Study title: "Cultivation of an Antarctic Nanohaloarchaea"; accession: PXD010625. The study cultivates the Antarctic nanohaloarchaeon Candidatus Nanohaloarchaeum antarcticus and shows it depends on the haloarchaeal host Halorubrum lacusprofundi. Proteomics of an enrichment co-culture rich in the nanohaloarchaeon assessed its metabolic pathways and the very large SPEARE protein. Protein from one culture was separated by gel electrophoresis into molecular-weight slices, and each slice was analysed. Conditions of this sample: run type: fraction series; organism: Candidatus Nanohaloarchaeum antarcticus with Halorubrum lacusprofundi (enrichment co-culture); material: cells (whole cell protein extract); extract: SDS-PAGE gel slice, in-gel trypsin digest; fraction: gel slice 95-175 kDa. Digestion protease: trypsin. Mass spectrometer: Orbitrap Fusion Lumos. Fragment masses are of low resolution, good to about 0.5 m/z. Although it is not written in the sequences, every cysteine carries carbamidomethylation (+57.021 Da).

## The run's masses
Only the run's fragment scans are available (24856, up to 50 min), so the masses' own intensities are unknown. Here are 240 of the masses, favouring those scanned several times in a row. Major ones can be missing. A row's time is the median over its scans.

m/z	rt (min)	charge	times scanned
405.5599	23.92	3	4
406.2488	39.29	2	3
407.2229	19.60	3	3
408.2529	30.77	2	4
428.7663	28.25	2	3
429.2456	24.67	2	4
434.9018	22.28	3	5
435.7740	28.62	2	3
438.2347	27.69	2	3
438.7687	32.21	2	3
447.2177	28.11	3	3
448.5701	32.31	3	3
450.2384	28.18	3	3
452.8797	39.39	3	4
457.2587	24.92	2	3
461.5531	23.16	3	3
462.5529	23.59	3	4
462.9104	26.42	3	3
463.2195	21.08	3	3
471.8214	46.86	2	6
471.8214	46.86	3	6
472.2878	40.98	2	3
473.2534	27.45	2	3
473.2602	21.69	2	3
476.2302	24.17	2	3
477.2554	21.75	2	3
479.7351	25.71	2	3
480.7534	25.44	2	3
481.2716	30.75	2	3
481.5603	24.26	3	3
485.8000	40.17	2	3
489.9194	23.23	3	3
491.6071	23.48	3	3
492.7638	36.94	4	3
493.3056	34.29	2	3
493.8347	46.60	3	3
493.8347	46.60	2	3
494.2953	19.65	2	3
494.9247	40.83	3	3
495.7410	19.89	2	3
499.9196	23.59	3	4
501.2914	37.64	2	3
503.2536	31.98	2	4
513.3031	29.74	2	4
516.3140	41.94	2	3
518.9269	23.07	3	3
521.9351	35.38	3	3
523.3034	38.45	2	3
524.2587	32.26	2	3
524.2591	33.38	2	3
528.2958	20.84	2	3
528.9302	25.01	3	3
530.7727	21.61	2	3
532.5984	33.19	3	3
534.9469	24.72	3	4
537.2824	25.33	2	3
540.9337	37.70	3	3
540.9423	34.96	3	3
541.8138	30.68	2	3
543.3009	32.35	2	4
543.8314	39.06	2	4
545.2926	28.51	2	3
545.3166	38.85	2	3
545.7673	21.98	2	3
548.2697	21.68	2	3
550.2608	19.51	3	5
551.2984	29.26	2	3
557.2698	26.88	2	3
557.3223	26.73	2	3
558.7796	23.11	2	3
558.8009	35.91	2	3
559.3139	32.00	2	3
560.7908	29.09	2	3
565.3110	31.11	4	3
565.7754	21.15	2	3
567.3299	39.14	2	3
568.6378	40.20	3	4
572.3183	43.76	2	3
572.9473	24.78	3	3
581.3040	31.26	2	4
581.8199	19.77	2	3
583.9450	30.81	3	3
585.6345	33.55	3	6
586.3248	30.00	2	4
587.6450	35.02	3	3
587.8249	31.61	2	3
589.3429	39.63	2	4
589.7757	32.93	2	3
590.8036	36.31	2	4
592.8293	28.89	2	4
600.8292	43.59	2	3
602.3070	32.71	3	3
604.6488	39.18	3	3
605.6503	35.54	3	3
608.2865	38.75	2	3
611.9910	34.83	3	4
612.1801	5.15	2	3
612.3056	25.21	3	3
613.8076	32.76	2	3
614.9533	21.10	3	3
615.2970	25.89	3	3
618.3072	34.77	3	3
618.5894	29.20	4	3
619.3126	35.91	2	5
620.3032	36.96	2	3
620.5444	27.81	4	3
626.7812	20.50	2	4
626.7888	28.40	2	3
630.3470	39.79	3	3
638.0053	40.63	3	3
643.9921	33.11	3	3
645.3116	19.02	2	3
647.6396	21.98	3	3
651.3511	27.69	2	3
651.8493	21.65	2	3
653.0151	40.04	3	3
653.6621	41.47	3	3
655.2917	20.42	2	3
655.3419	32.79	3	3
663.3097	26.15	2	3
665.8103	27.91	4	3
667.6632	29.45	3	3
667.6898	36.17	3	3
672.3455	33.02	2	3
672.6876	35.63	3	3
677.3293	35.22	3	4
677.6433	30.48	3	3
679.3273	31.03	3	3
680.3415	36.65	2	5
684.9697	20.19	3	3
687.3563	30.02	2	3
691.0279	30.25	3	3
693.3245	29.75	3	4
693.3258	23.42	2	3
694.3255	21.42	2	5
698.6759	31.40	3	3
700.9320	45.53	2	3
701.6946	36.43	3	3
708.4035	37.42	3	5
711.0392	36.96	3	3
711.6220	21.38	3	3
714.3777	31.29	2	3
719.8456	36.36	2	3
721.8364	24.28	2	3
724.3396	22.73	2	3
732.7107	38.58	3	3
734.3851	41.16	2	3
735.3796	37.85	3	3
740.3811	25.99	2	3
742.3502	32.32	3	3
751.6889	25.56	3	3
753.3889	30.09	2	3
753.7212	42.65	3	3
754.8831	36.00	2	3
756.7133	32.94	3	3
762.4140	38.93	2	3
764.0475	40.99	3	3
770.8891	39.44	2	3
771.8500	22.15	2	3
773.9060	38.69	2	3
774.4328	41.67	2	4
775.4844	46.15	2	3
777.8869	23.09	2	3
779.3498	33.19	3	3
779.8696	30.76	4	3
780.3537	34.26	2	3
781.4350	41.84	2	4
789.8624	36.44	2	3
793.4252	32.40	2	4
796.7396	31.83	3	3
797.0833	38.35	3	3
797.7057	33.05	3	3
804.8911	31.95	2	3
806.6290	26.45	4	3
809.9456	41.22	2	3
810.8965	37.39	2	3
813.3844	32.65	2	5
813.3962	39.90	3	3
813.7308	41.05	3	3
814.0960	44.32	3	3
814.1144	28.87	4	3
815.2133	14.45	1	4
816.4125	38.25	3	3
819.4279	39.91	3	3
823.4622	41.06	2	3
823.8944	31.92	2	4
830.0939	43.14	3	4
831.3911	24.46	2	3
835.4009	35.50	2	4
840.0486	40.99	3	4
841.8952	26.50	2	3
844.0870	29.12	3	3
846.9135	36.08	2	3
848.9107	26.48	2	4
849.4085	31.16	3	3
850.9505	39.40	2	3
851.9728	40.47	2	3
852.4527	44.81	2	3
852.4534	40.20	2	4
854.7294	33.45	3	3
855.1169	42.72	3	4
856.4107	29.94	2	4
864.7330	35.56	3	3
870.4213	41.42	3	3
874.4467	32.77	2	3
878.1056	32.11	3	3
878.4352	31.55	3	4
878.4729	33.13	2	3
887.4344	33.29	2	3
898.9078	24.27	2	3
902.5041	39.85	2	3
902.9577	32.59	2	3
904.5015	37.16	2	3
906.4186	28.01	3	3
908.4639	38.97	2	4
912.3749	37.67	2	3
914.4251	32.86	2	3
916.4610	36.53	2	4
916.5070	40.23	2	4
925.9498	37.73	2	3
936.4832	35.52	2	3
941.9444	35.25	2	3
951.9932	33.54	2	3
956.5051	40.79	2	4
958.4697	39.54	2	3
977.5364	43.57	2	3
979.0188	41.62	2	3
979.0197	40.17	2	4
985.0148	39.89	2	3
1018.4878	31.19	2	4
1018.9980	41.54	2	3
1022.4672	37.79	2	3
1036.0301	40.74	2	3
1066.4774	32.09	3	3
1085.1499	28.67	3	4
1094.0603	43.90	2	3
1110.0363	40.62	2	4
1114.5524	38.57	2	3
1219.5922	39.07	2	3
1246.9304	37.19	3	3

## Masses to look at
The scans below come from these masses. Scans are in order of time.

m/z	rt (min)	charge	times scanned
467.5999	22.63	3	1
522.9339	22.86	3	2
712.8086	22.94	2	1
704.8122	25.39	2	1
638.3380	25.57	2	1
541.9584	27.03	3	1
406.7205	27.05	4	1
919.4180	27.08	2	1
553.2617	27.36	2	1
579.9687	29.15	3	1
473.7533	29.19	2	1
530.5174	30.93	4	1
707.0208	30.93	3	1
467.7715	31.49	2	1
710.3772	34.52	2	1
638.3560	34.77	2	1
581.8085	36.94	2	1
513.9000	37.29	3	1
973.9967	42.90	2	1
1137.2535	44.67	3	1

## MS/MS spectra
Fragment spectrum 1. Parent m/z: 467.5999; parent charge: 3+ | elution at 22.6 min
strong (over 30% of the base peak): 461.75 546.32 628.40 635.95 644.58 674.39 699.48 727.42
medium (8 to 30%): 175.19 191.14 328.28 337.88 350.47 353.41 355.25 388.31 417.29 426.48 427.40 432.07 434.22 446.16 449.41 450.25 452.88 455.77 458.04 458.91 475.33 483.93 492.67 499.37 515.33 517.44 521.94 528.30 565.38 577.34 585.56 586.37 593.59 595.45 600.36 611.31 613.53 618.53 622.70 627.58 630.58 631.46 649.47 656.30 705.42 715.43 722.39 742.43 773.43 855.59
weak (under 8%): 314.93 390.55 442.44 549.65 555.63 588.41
Ions assigned:
y_1 +R	175.19
y_3 +IE	417.29
y_4 +E	546.32
y_5 +K	674.39
y_5^2+	337.88
y_6 +V	773.43
y_10^2+	644.58
b_5	628.40
b_5^2+	314.93
b_6 +V	727.42
b_7 +K	855.59
b_9^2+ +EI	549.65
y_4-H2O	528.30
y_7-H2O^2+	442.44
b_8-H2O^2+	483.93
precursor-H2O^3+	461.75
Assignment: ITREQVKEIER
How sure: confident, 99%
Competing matches: n/a

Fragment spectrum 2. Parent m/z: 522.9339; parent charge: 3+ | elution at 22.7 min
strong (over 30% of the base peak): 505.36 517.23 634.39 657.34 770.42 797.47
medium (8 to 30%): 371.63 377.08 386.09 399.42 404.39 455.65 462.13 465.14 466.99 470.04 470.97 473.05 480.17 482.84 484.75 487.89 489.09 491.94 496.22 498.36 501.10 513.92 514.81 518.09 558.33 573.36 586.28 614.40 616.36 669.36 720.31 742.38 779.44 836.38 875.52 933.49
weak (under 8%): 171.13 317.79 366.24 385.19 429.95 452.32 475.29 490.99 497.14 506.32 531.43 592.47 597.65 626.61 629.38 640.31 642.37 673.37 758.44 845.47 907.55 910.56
Ions assigned:
y_3 +TRK	404.39
y_4 +T	505.36
y_5 +E	634.39
y_5^2+	317.79
y_6 +Y	797.47
y_6^2+	399.42
y_7 +L	910.56
y_7^2+	455.65
y_11^2+	669.36
b_5	586.28
b_6 +A	657.34
b_7 +L	770.42
b_8 +Y	933.49
y_5-H2O	616.36
y_6-H2O	779.44
b_6-NH3	640.31
b_10-H2O^2+	573.36
a_5	558.33
b_3 or b_7^2+	386.09
precursor-H2O^3+	517.23
y_4 M+1	506.32
Assignment: NDREAALYETTRK
How sure: confident, 99%
Competing matches: n/a

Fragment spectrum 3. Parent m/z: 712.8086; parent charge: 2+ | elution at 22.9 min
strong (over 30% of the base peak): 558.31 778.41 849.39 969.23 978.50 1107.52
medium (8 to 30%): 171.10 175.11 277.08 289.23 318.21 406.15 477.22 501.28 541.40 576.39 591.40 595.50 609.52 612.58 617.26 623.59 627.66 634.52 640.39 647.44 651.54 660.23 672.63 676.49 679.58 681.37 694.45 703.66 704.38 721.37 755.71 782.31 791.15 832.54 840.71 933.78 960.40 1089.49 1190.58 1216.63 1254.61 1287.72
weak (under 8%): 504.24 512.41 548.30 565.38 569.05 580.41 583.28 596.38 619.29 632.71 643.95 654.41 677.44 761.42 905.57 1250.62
Ions assigned:
y_1 +R	175.11
y_2 +N	289.23
y_4 +PD	501.28
y_5 +G	558.31
y_6 +Y	721.37
y_7 +G	778.41
y_8 +A	849.39
y_9 +E	978.50
y_10 +E	1107.52
y_11 +M(+15.99)	1254.61
b_2 +AV	171.10
b_3 +M(+15.99)	318.21
b_5 +EE	576.39
b_6 +A	647.44
b_12	1250.62
y_7-NH3	761.42
y_10-H2O	1089.49
a_5	548.30
precursor-H2O^2+	703.66
Assignment: AVM(+15.99)EEAGYGPDNR
How sure: confident, 99%
Competing matches: n/a

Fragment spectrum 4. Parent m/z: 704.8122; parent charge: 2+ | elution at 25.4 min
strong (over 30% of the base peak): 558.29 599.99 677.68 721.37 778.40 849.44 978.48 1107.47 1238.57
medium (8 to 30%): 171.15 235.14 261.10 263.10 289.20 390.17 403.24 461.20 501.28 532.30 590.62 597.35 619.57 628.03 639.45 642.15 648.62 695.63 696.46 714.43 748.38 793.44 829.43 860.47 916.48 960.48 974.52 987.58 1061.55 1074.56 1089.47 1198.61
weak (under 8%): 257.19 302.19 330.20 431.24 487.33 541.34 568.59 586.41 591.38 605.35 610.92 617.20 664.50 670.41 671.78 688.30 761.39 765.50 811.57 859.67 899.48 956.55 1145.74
Against scan 3, this peptide measures about 15.99 Da lighter. Shared peaks include scan 3's y_2, y_4, y_5, y_6, y_7, y_8, y_9 and y_10. Moved by the same mass: that scan's b_3 to 302.19, y_11 to 1238.57.
Ions assigned:
y_2 +NR	289.20
y_4 +PD	501.28
y_5 +G	558.29
y_6 +Y	721.37
y_7 +G	778.40
y_8 +A	849.44
y_9 +E	978.48
y_10 +E	1107.47
y_11 +M	1238.57
b_2 +AV	171.15
b_3 +M	302.19
b_4 +E	431.24
b_7 +EAG	688.30
y_5-NH3	541.34
y_7-NH3	761.39
y_9-H2O	960.48
y_10-H2O	1089.47
y_11-H2O^2+	610.92
b_7-H2O	670.41
a_4	403.24
a_5	532.30
Assignment: AVMEEAGYGPDNR
How sure: confident, 99%
Competing matches: n/a

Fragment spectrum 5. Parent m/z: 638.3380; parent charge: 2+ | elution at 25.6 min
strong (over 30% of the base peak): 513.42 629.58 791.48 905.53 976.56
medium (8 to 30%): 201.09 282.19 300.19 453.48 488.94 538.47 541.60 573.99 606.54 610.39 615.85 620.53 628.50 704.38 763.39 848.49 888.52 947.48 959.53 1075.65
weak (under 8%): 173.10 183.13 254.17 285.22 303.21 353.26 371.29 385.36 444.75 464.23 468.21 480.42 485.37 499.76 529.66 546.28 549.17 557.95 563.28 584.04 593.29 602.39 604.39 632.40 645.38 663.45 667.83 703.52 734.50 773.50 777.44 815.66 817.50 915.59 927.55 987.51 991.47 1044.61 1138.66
Ions assigned:
y_2 +RK	303.21
y_4 +PI	513.42
y_5 +D	628.50
y_6 +Y	791.48
y_7 +N	905.53
y_7^2+	453.48
y_8 +A	976.56
y_8^2+	488.94
y_9 +V	1075.65
y_9^2+	538.47
y_10^2+ +A	573.99
b_2 +EA	201.09
b_3 +V	300.19
b_4 +A	371.29
b_5 +N	485.37
b_7 +YD	763.39
y_2-H2O	285.22
y_5-H2O	610.39
y_6-H2O	773.50
y_7-NH3	888.52
y_8-NH3	959.53
b_2-H2O	183.13
b_3-H2O	282.19
b_4-H2O	353.26
b_5-NH3	468.21
a_2	173.10
precursor-H2O^2+	629.58
Assignment: EAVANYDPIRK
How sure: confident, 99%
Competing matches: n/a

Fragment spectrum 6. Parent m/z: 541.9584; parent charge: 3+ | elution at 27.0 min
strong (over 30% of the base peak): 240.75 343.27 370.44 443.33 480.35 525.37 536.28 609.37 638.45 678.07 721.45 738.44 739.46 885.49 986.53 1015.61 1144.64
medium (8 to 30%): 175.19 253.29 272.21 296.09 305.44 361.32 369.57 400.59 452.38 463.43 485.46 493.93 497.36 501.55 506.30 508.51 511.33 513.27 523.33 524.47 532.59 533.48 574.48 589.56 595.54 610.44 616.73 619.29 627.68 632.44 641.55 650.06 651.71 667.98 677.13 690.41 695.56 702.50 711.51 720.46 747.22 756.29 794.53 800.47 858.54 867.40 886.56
Ions assigned:
y_1 +R	175.19
y_2 +P	272.21
y_3 +A	343.27
y_4 +H	480.35
y_4^2+	240.75
y_5 +E	609.37
y_5^2+	305.44
y_6 +E	738.44
y_7 +F	885.49
y_7^2+	443.33
y_8 +T	986.53
y_8^2+	493.93
y_12^2+	678.07
y_13^2+ +R	756.29
b_5	525.37
b_6 +I	638.45
b_7^2+ +T	370.44
b_9 +FE	1015.61
b_9^2+	508.51
b_10 +E	1144.64
b_11^2+ +H	641.55
b_12^2+ +A	677.13
b_11-H2O^2+	632.44
b_12-H2O^2+	667.98
a_5	497.36
b_7-H2O or y_6-NH3	721.45
precursor-H2O^3+	536.28
y_5 M+1	610.44
Assignment: IRPSAITFEEHAPR
How sure: confident, 99%
Competing matches: n/a

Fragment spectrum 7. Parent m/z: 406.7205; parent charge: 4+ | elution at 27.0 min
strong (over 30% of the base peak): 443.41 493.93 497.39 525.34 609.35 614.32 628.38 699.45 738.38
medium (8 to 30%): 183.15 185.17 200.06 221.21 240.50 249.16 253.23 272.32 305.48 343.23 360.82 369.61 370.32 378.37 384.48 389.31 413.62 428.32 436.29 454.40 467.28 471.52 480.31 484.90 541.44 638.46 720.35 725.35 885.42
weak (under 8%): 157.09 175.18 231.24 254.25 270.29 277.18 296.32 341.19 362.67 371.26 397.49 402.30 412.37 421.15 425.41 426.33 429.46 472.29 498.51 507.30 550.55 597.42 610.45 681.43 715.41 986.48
Same neutral mass as scan 6, at another charge and at about the same time. Shared peaks include scan 6's y_4, y_5, y_5^2+, y_6, y_7, y_7^2+, y_8 and y_8^2+.
Ions assigned:
y_1 +R	175.18
y_2 +P	272.32
y_3 +A	343.23
y_4 +H	480.31
y_5 +E	609.35
y_5^2+	305.48
y_6 +E	738.38
y_7 +F	885.42
y_7^2+	443.41
y_8 +T	986.48
y_8^2+	493.93
y_9^2+ +I	550.55
b_2 +IR	270.29
b_4 +PS	454.40
b_5 +A	525.34
b_6 +I	638.46
b_7^2+ +T	370.32
b_13^2+	725.35
y_1-H2O	157.09
y_6-H2O	720.35
y_8-H2O^2+	484.90
y_9-H2O^2+	541.44
b_2-NH3	253.23
b_4-H2O	436.29
b_5-H2O	507.30
a_5	497.39
precursor-H2O^4+	402.30
Assignment: IRPSAITFEEHAPR
How sure: confident, 99%
Competing matches: n/a

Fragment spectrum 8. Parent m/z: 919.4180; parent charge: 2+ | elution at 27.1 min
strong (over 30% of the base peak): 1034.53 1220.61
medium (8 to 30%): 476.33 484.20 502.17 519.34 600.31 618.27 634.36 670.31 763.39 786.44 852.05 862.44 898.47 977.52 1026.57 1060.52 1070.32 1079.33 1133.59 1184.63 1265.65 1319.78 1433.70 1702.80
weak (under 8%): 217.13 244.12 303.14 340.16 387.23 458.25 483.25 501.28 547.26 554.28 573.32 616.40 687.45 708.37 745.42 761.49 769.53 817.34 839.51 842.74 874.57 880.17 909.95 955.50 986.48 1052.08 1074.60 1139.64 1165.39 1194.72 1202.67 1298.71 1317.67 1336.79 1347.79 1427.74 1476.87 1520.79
Ions assigned:
y_4	476.33
y_5 +A	547.26
y_6 +S	634.36
y_7 +E	763.39
y_8 +V	862.44
y_9 +D	977.52
y_10 +G	1034.53
y_11 +V	1133.59
y_12 +S	1220.61
y_13 +V	1319.78
y_14 +N	1433.70
y_15 +S	1520.79
b_2 +TD	217.13
b_5 +TSN	519.34
b_6 +V	618.27
y_4-H2O	458.25
y_6-H2O	616.40
y_7-H2O	745.42
y_12-H2O	1202.67
y_14-H2O^2+	708.37
b_4-H2O	387.23
b_5-H2O	501.28
b_5-NH3	502.17
b_6-H2O	600.31
b_7-H2O	687.45
b_8-H2O	786.44
Assignment: TDTSNVSVGDVESAEEAK
How sure: confident, 99%
Competing matches: n/a

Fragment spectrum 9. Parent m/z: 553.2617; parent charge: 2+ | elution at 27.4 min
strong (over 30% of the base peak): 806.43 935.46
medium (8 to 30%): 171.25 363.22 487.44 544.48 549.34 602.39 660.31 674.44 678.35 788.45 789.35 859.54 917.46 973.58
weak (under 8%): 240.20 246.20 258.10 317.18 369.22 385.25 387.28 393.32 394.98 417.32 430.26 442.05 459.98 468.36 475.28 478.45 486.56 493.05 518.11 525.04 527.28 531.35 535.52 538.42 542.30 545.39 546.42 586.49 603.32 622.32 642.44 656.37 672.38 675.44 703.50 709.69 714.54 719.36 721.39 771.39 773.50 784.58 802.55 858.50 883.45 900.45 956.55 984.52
Ions assigned:
y_3 +SEK	363.22
y_4 +W	549.34
y_5 +E	678.35
y_6 +Q	806.43
y_7 +E	935.46
b_2 +GI	171.25
y_4-H2O	531.35
y_5-H2O	660.31
y_6-H2O	788.45
y_7-H2O	917.46
precursor-H2O^2+	544.48
Assignment: GIEQEWSEK
How sure: confident, 99%
Competing matches: n/a

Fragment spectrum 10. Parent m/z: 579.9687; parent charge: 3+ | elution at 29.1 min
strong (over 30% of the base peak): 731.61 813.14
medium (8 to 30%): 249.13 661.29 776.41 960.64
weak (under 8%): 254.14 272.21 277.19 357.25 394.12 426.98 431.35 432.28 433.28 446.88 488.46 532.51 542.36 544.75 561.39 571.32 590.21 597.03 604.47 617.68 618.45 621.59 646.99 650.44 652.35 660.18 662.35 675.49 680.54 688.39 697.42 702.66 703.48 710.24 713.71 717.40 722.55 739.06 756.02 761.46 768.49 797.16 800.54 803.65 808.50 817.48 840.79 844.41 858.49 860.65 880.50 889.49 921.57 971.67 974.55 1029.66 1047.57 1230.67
Ions assigned:
y_4	432.28
y_5 +E	561.39
y_7 +VT	761.46
y_8 +P	858.49
y_9 +L	971.67
y_11^2+ +NR	621.59
y_13^2+ +GY	731.61
y_14^2+ +Y	813.14
b_2 +IY	277.19
b_7	880.50
b_8-NH3	960.64
a_2 or b_4^2+	249.13
Assignment: IYGYNRLPVTEAEGR
How sure: confident, 99%
Competing matches: n/a

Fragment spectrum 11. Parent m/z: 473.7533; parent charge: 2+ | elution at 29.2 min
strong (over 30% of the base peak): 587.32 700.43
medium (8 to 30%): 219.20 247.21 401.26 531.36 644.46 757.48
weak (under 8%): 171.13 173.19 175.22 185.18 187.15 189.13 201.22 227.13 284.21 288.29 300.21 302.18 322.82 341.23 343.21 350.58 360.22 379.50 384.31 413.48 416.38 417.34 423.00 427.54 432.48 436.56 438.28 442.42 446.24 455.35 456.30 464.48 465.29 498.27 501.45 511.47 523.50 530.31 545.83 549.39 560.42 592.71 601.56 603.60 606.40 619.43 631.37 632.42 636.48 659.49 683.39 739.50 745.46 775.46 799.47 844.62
Ions assigned:
y_1 +R	175.22
y_3 +PE	401.26
y_4 +E	530.31
y_5 +G	587.32
y_6 +L	700.43
y_7 +V	799.47
b_2 +FV	247.21
y_3-NH3	384.31
y_6-NH3	683.39
a_2	219.20
Assignment: FVLGEPER
How sure: fairly confident, 95%
Competing matches: n/a

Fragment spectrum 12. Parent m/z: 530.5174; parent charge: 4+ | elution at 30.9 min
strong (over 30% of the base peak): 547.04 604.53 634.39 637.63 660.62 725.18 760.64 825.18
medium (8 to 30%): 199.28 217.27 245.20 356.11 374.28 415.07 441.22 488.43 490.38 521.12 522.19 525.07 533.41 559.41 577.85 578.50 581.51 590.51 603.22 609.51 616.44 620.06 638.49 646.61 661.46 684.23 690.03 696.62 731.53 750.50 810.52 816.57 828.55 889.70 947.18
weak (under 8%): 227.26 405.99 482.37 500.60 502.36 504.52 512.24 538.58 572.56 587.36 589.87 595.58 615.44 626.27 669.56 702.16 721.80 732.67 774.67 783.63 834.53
Ions assigned:
y_7^2+	482.37
y_8^2+ +E	547.04
y_9^2+ +D	604.53
y_10^3+ +I	441.22
y_11^2+ +A	696.62
y_12^2+ +G	725.18
y_13^2+ +A	760.64
y_14^2+ +E	825.18
y_15^2+ +E	889.70
y_16^2+ +D	947.18
y_17^3+ +L	669.56
b_2 +IL	227.26
b_15-H2O^2+	834.53
a_2	199.28
y_10^2+ or y_5	660.62
Assignment: ILDEEAGAIDERFPEMKR
How sure: confident, 99%
Competing matches: n/a

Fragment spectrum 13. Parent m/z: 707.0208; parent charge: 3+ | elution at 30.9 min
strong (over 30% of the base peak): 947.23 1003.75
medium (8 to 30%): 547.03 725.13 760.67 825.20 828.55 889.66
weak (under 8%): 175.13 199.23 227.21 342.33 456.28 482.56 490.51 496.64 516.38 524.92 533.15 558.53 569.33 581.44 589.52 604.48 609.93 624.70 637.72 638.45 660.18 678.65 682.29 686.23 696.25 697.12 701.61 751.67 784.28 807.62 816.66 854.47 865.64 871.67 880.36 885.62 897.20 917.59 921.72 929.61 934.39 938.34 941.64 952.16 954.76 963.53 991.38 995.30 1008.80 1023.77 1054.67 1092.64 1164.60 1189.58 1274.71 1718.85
The same neutral mass as scan 12, at another charge and at about the same time. Recurring here: that scan's y_8^2+, y_9^2+, y_11^2+, y_12^2+, y_13^2+, y_14^2+, y_15^2+ and y_16^2+.
Ions assigned:
y_1 +R	175.13
y_5	660.18
y_7 +RF	963.53
y_8 +E	1092.64
y_8^2+	547.03
y_9^2+ +D	604.48
y_11^2+ +AI	696.25
y_12^2+ +G	725.13
y_13^2+ +A	760.67
y_14^2+ +E	825.20
y_15^2+ +E	889.66
y_16^2+ +D	947.23
y_17^2+ +L	1003.75
b_2 +IL	227.21
b_3 +D	342.33
y_9-H2O	1189.58
a_2	199.23
Assignment: ILDEEAGAIDERFPEMKR
How sure: confident, 99%
Competing matches: n/a

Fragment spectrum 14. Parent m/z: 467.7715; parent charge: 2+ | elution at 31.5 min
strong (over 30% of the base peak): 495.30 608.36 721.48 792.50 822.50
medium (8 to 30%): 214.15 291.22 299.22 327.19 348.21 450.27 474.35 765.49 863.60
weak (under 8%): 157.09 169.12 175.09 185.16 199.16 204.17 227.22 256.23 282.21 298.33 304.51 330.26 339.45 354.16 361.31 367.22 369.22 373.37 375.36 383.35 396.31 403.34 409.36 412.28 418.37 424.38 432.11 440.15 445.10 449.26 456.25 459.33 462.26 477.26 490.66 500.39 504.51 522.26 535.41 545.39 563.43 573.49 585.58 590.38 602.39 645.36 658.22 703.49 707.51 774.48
Ions assigned:
y_2 +GK	204.17
y_3 +S	291.22
y_4 +G	348.21
y_5 +F	495.30
y_6 +L	608.36
y_7 +L	721.48
y_8 +A	792.50
y_9 +A	863.60
b_3 +AAA	214.15
b_4 +L	327.19
y_4-H2O	330.26
y_5-H2O	477.26
y_6-H2O	590.38
y_8-H2O	774.48
a_4	299.22
a_5	412.28
Assignment: AAALLFGSGK
How sure: confident, 99%
Competing matches: n/a

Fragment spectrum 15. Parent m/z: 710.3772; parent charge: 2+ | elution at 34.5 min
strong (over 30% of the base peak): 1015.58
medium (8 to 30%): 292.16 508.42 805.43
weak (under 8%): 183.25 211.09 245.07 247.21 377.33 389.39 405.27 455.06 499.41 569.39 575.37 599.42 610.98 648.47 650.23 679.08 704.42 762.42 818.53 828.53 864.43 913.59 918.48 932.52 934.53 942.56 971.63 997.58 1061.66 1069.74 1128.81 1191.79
Ions assigned:
y_3 +LTR	389.39
y_5 +AD	575.37
y_6 +E	704.42
y_7 +T	805.43
y_8 +I	918.48
y_9 +P	1015.58
y_9^2+	508.42
y_10 +L	1128.81
b_3 +GAY	292.16
b_4 +L	405.27
y_9-H2O	997.58
y_9-H2O^2+	499.41
a_4	377.33
Assignment: GAYLPITEADLTR
How sure: confident, 99%
Competing matches: n/a

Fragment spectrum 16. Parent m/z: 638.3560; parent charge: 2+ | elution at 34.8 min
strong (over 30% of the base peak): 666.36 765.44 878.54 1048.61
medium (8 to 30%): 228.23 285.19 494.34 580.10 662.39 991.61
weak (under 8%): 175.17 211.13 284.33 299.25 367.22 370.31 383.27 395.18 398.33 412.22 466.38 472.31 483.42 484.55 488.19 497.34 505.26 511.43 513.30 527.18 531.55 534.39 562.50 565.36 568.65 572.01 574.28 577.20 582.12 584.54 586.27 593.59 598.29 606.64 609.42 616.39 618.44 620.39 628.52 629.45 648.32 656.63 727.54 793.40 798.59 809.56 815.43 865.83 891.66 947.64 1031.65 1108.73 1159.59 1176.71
Ions assigned:
y_1 +R	175.17
y_5	609.42
y_6 +G	666.36
y_7 +V	765.44
y_7^2+	383.27
y_8 +L	878.54
y_9 +L	991.61
y_10 +G	1048.61
y_11 +Q	1176.71
b_2 +VQ	228.23
b_3 +G	285.19
b_4 +L	398.33
b_5 +L	511.43
y_6-H2O	648.32
y_10-NH3	1031.65
y_11-H2O^2+	580.10
b_2-NH3	211.13
a_4	370.31
a_5	483.42
y_4 or b_5-NH3	494.34
precursor-H2O^2+	629.45
Assignment: VQGLLVGDFATR
How sure: confident, 99%
Competing matches: n/a

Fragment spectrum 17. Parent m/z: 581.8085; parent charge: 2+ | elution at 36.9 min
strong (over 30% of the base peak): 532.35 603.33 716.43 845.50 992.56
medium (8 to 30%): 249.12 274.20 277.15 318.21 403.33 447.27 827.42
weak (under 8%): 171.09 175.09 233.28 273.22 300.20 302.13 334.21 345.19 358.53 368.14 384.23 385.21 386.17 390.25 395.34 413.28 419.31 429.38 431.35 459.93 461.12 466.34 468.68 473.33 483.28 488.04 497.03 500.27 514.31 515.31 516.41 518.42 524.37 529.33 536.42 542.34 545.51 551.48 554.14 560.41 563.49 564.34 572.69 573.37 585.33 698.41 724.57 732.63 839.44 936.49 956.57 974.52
Ions assigned:
y_1 +R	175.09
y_2 +V	274.20
y_3 +E	403.33
y_4 +E	532.35
y_5 +A	603.33
y_6 +L	716.43
y_7 +E	845.50
y_8 +F	992.56
y_8^2+	497.03
b_2 +GL	171.09
b_3 +F	318.21
b_4 +E	447.27
b_5 +L	560.41
y_3-NH3	386.17
y_4-H2O	514.31
y_5-H2O	585.33
y_6-H2O	698.41
y_7-H2O	827.42
b_3-H2O	300.20
b_4-H2O	429.38
b_5-H2O	542.34
a_4	419.31
Assignment: GLFELAEEVR
How sure: confident, 99%
Competing matches: n/a

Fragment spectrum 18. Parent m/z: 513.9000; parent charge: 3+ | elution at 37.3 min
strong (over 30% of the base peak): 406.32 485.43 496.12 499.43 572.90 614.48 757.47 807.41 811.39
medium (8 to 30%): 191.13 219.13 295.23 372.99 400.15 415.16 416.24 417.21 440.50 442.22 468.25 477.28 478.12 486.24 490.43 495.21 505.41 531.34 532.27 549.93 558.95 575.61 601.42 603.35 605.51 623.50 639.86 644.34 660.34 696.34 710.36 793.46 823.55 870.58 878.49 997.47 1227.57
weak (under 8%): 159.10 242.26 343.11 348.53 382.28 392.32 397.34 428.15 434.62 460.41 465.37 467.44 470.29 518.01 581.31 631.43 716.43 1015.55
Ions assigned:
y_2 +YL	295.23
b_5	581.31
b_6 +D	696.34
b_6^2+	348.53
b_7 +D	811.39
b_7^2+	406.32
b_8 +W	997.47
b_8^2+	499.43
b_9^2+ +F	572.90
b_9^3+	382.28
b_10^2+ +T	623.50
b_7-H2O^2+	397.34
b_8-H2O^2+	490.43
b_10-H2O	1227.57
b_10-H2O^2+	614.48
a_4 or b_10^3+	416.24
imm W	159.10
Assignment: RTDAHDDWFTYL
How sure: confident, 99%
Competing matches: n/a

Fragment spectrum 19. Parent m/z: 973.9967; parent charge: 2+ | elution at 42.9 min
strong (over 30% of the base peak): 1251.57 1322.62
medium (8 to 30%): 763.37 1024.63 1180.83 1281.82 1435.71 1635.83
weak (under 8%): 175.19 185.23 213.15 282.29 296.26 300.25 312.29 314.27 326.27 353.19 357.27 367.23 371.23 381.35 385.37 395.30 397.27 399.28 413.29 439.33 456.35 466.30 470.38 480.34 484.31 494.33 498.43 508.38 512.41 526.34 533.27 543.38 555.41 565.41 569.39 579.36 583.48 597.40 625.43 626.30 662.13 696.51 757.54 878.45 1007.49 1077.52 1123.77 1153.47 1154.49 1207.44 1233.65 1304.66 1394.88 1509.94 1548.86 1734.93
Ions assigned:
y_1 +R	175.19
y_4 +GWD	533.27
y_6 +TE	763.37
y_7 +D	878.45
y_8 +E	1007.49
y_10 +PF	1251.57
y_11 +A	1322.62
y_12 +L	1435.71
y_13 +L	1548.86
y_14 +S	1635.83
y_15 +V	1734.93
b_2 +VL	213.15
b_3 +V	312.29
b_4 +S	399.28
b_5 +L	512.41
b_6 +L	625.43
b_7 +A	696.51
y_10-H2O	1233.65
y_11-H2O	1304.66
b_4-H2O	381.35
b_5-H2O	494.33
a_2	185.23
a_5	484.31
a_6	597.40
Assignment: VLVSLLAPFEDTEGWDR
How sure: confident, 99%
Competing matches: n/a

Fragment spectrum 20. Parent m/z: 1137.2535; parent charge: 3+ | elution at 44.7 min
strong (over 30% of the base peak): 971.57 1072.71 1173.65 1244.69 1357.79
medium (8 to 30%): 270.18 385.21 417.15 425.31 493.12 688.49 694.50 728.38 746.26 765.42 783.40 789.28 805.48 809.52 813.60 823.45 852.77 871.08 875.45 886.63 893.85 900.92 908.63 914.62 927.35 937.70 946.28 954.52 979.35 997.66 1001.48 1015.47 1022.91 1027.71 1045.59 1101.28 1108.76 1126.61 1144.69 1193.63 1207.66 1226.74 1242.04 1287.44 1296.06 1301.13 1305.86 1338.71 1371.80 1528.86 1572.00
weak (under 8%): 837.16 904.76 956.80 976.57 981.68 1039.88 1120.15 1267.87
Ions assigned:
y_6	688.49
y_9 +PAD	971.57
y_10 +T	1072.71
y_11 +T	1173.65
y_12 +A	1244.69
y_13 +I	1357.79
y_15 +DV	1572.00
b_3 +VVA	270.18
b_4 +F	417.15
b_7 +VDD	746.26
b_9 +PA	914.62
b_10 +T	1015.47
b_11 +E	1144.69
b_15	1528.86
b_16^2+ +P	813.60
y_9-NH3	954.52
y_12-H2O	1226.74
b_7-H2O	728.38
b_11-H2O	1126.61
Assignment: VVAFVDDPATEPATDPLVDVIATTPADLDATLR with an M+1 precursor
How sure: fairly confident, 90%
Competing matches: n/a

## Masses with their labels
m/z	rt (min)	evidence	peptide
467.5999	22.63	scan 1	ITREQVKEIER
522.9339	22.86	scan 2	NDREAALYETTRK
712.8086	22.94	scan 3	AVM(+15.99)EEAGYGPDNR
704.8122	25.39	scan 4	AVMEEAGYGPDNR
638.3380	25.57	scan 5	EAVANYDPIRK
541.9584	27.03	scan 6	IRPSAITFEEHAPR
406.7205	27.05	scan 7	IRPSAITFEEHAPR
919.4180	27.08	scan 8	TDTSNVSVGDVESAEEAK
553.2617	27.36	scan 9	GIEQEWSEK
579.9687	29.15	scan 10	IYGYNRLPVTEAEGR
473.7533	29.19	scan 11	FVLGEPER
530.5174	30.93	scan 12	ILDEEAGAIDERFPEMKR
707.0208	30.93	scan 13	ILDEEAGAIDERFPEMKR
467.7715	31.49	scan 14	AAALLFGSGK
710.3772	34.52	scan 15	GAYLPITEADLTR
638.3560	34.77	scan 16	VQGLLVGDFATR
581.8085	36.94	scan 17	GLFELAEEVR
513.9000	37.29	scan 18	RTDAHDDWFTYL
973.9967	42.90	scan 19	VLVSLLAPFEDTEGWDR
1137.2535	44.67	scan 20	VVAFVDDPATEPATDPLVDVIATTPADLDATLR with an M+1 precursor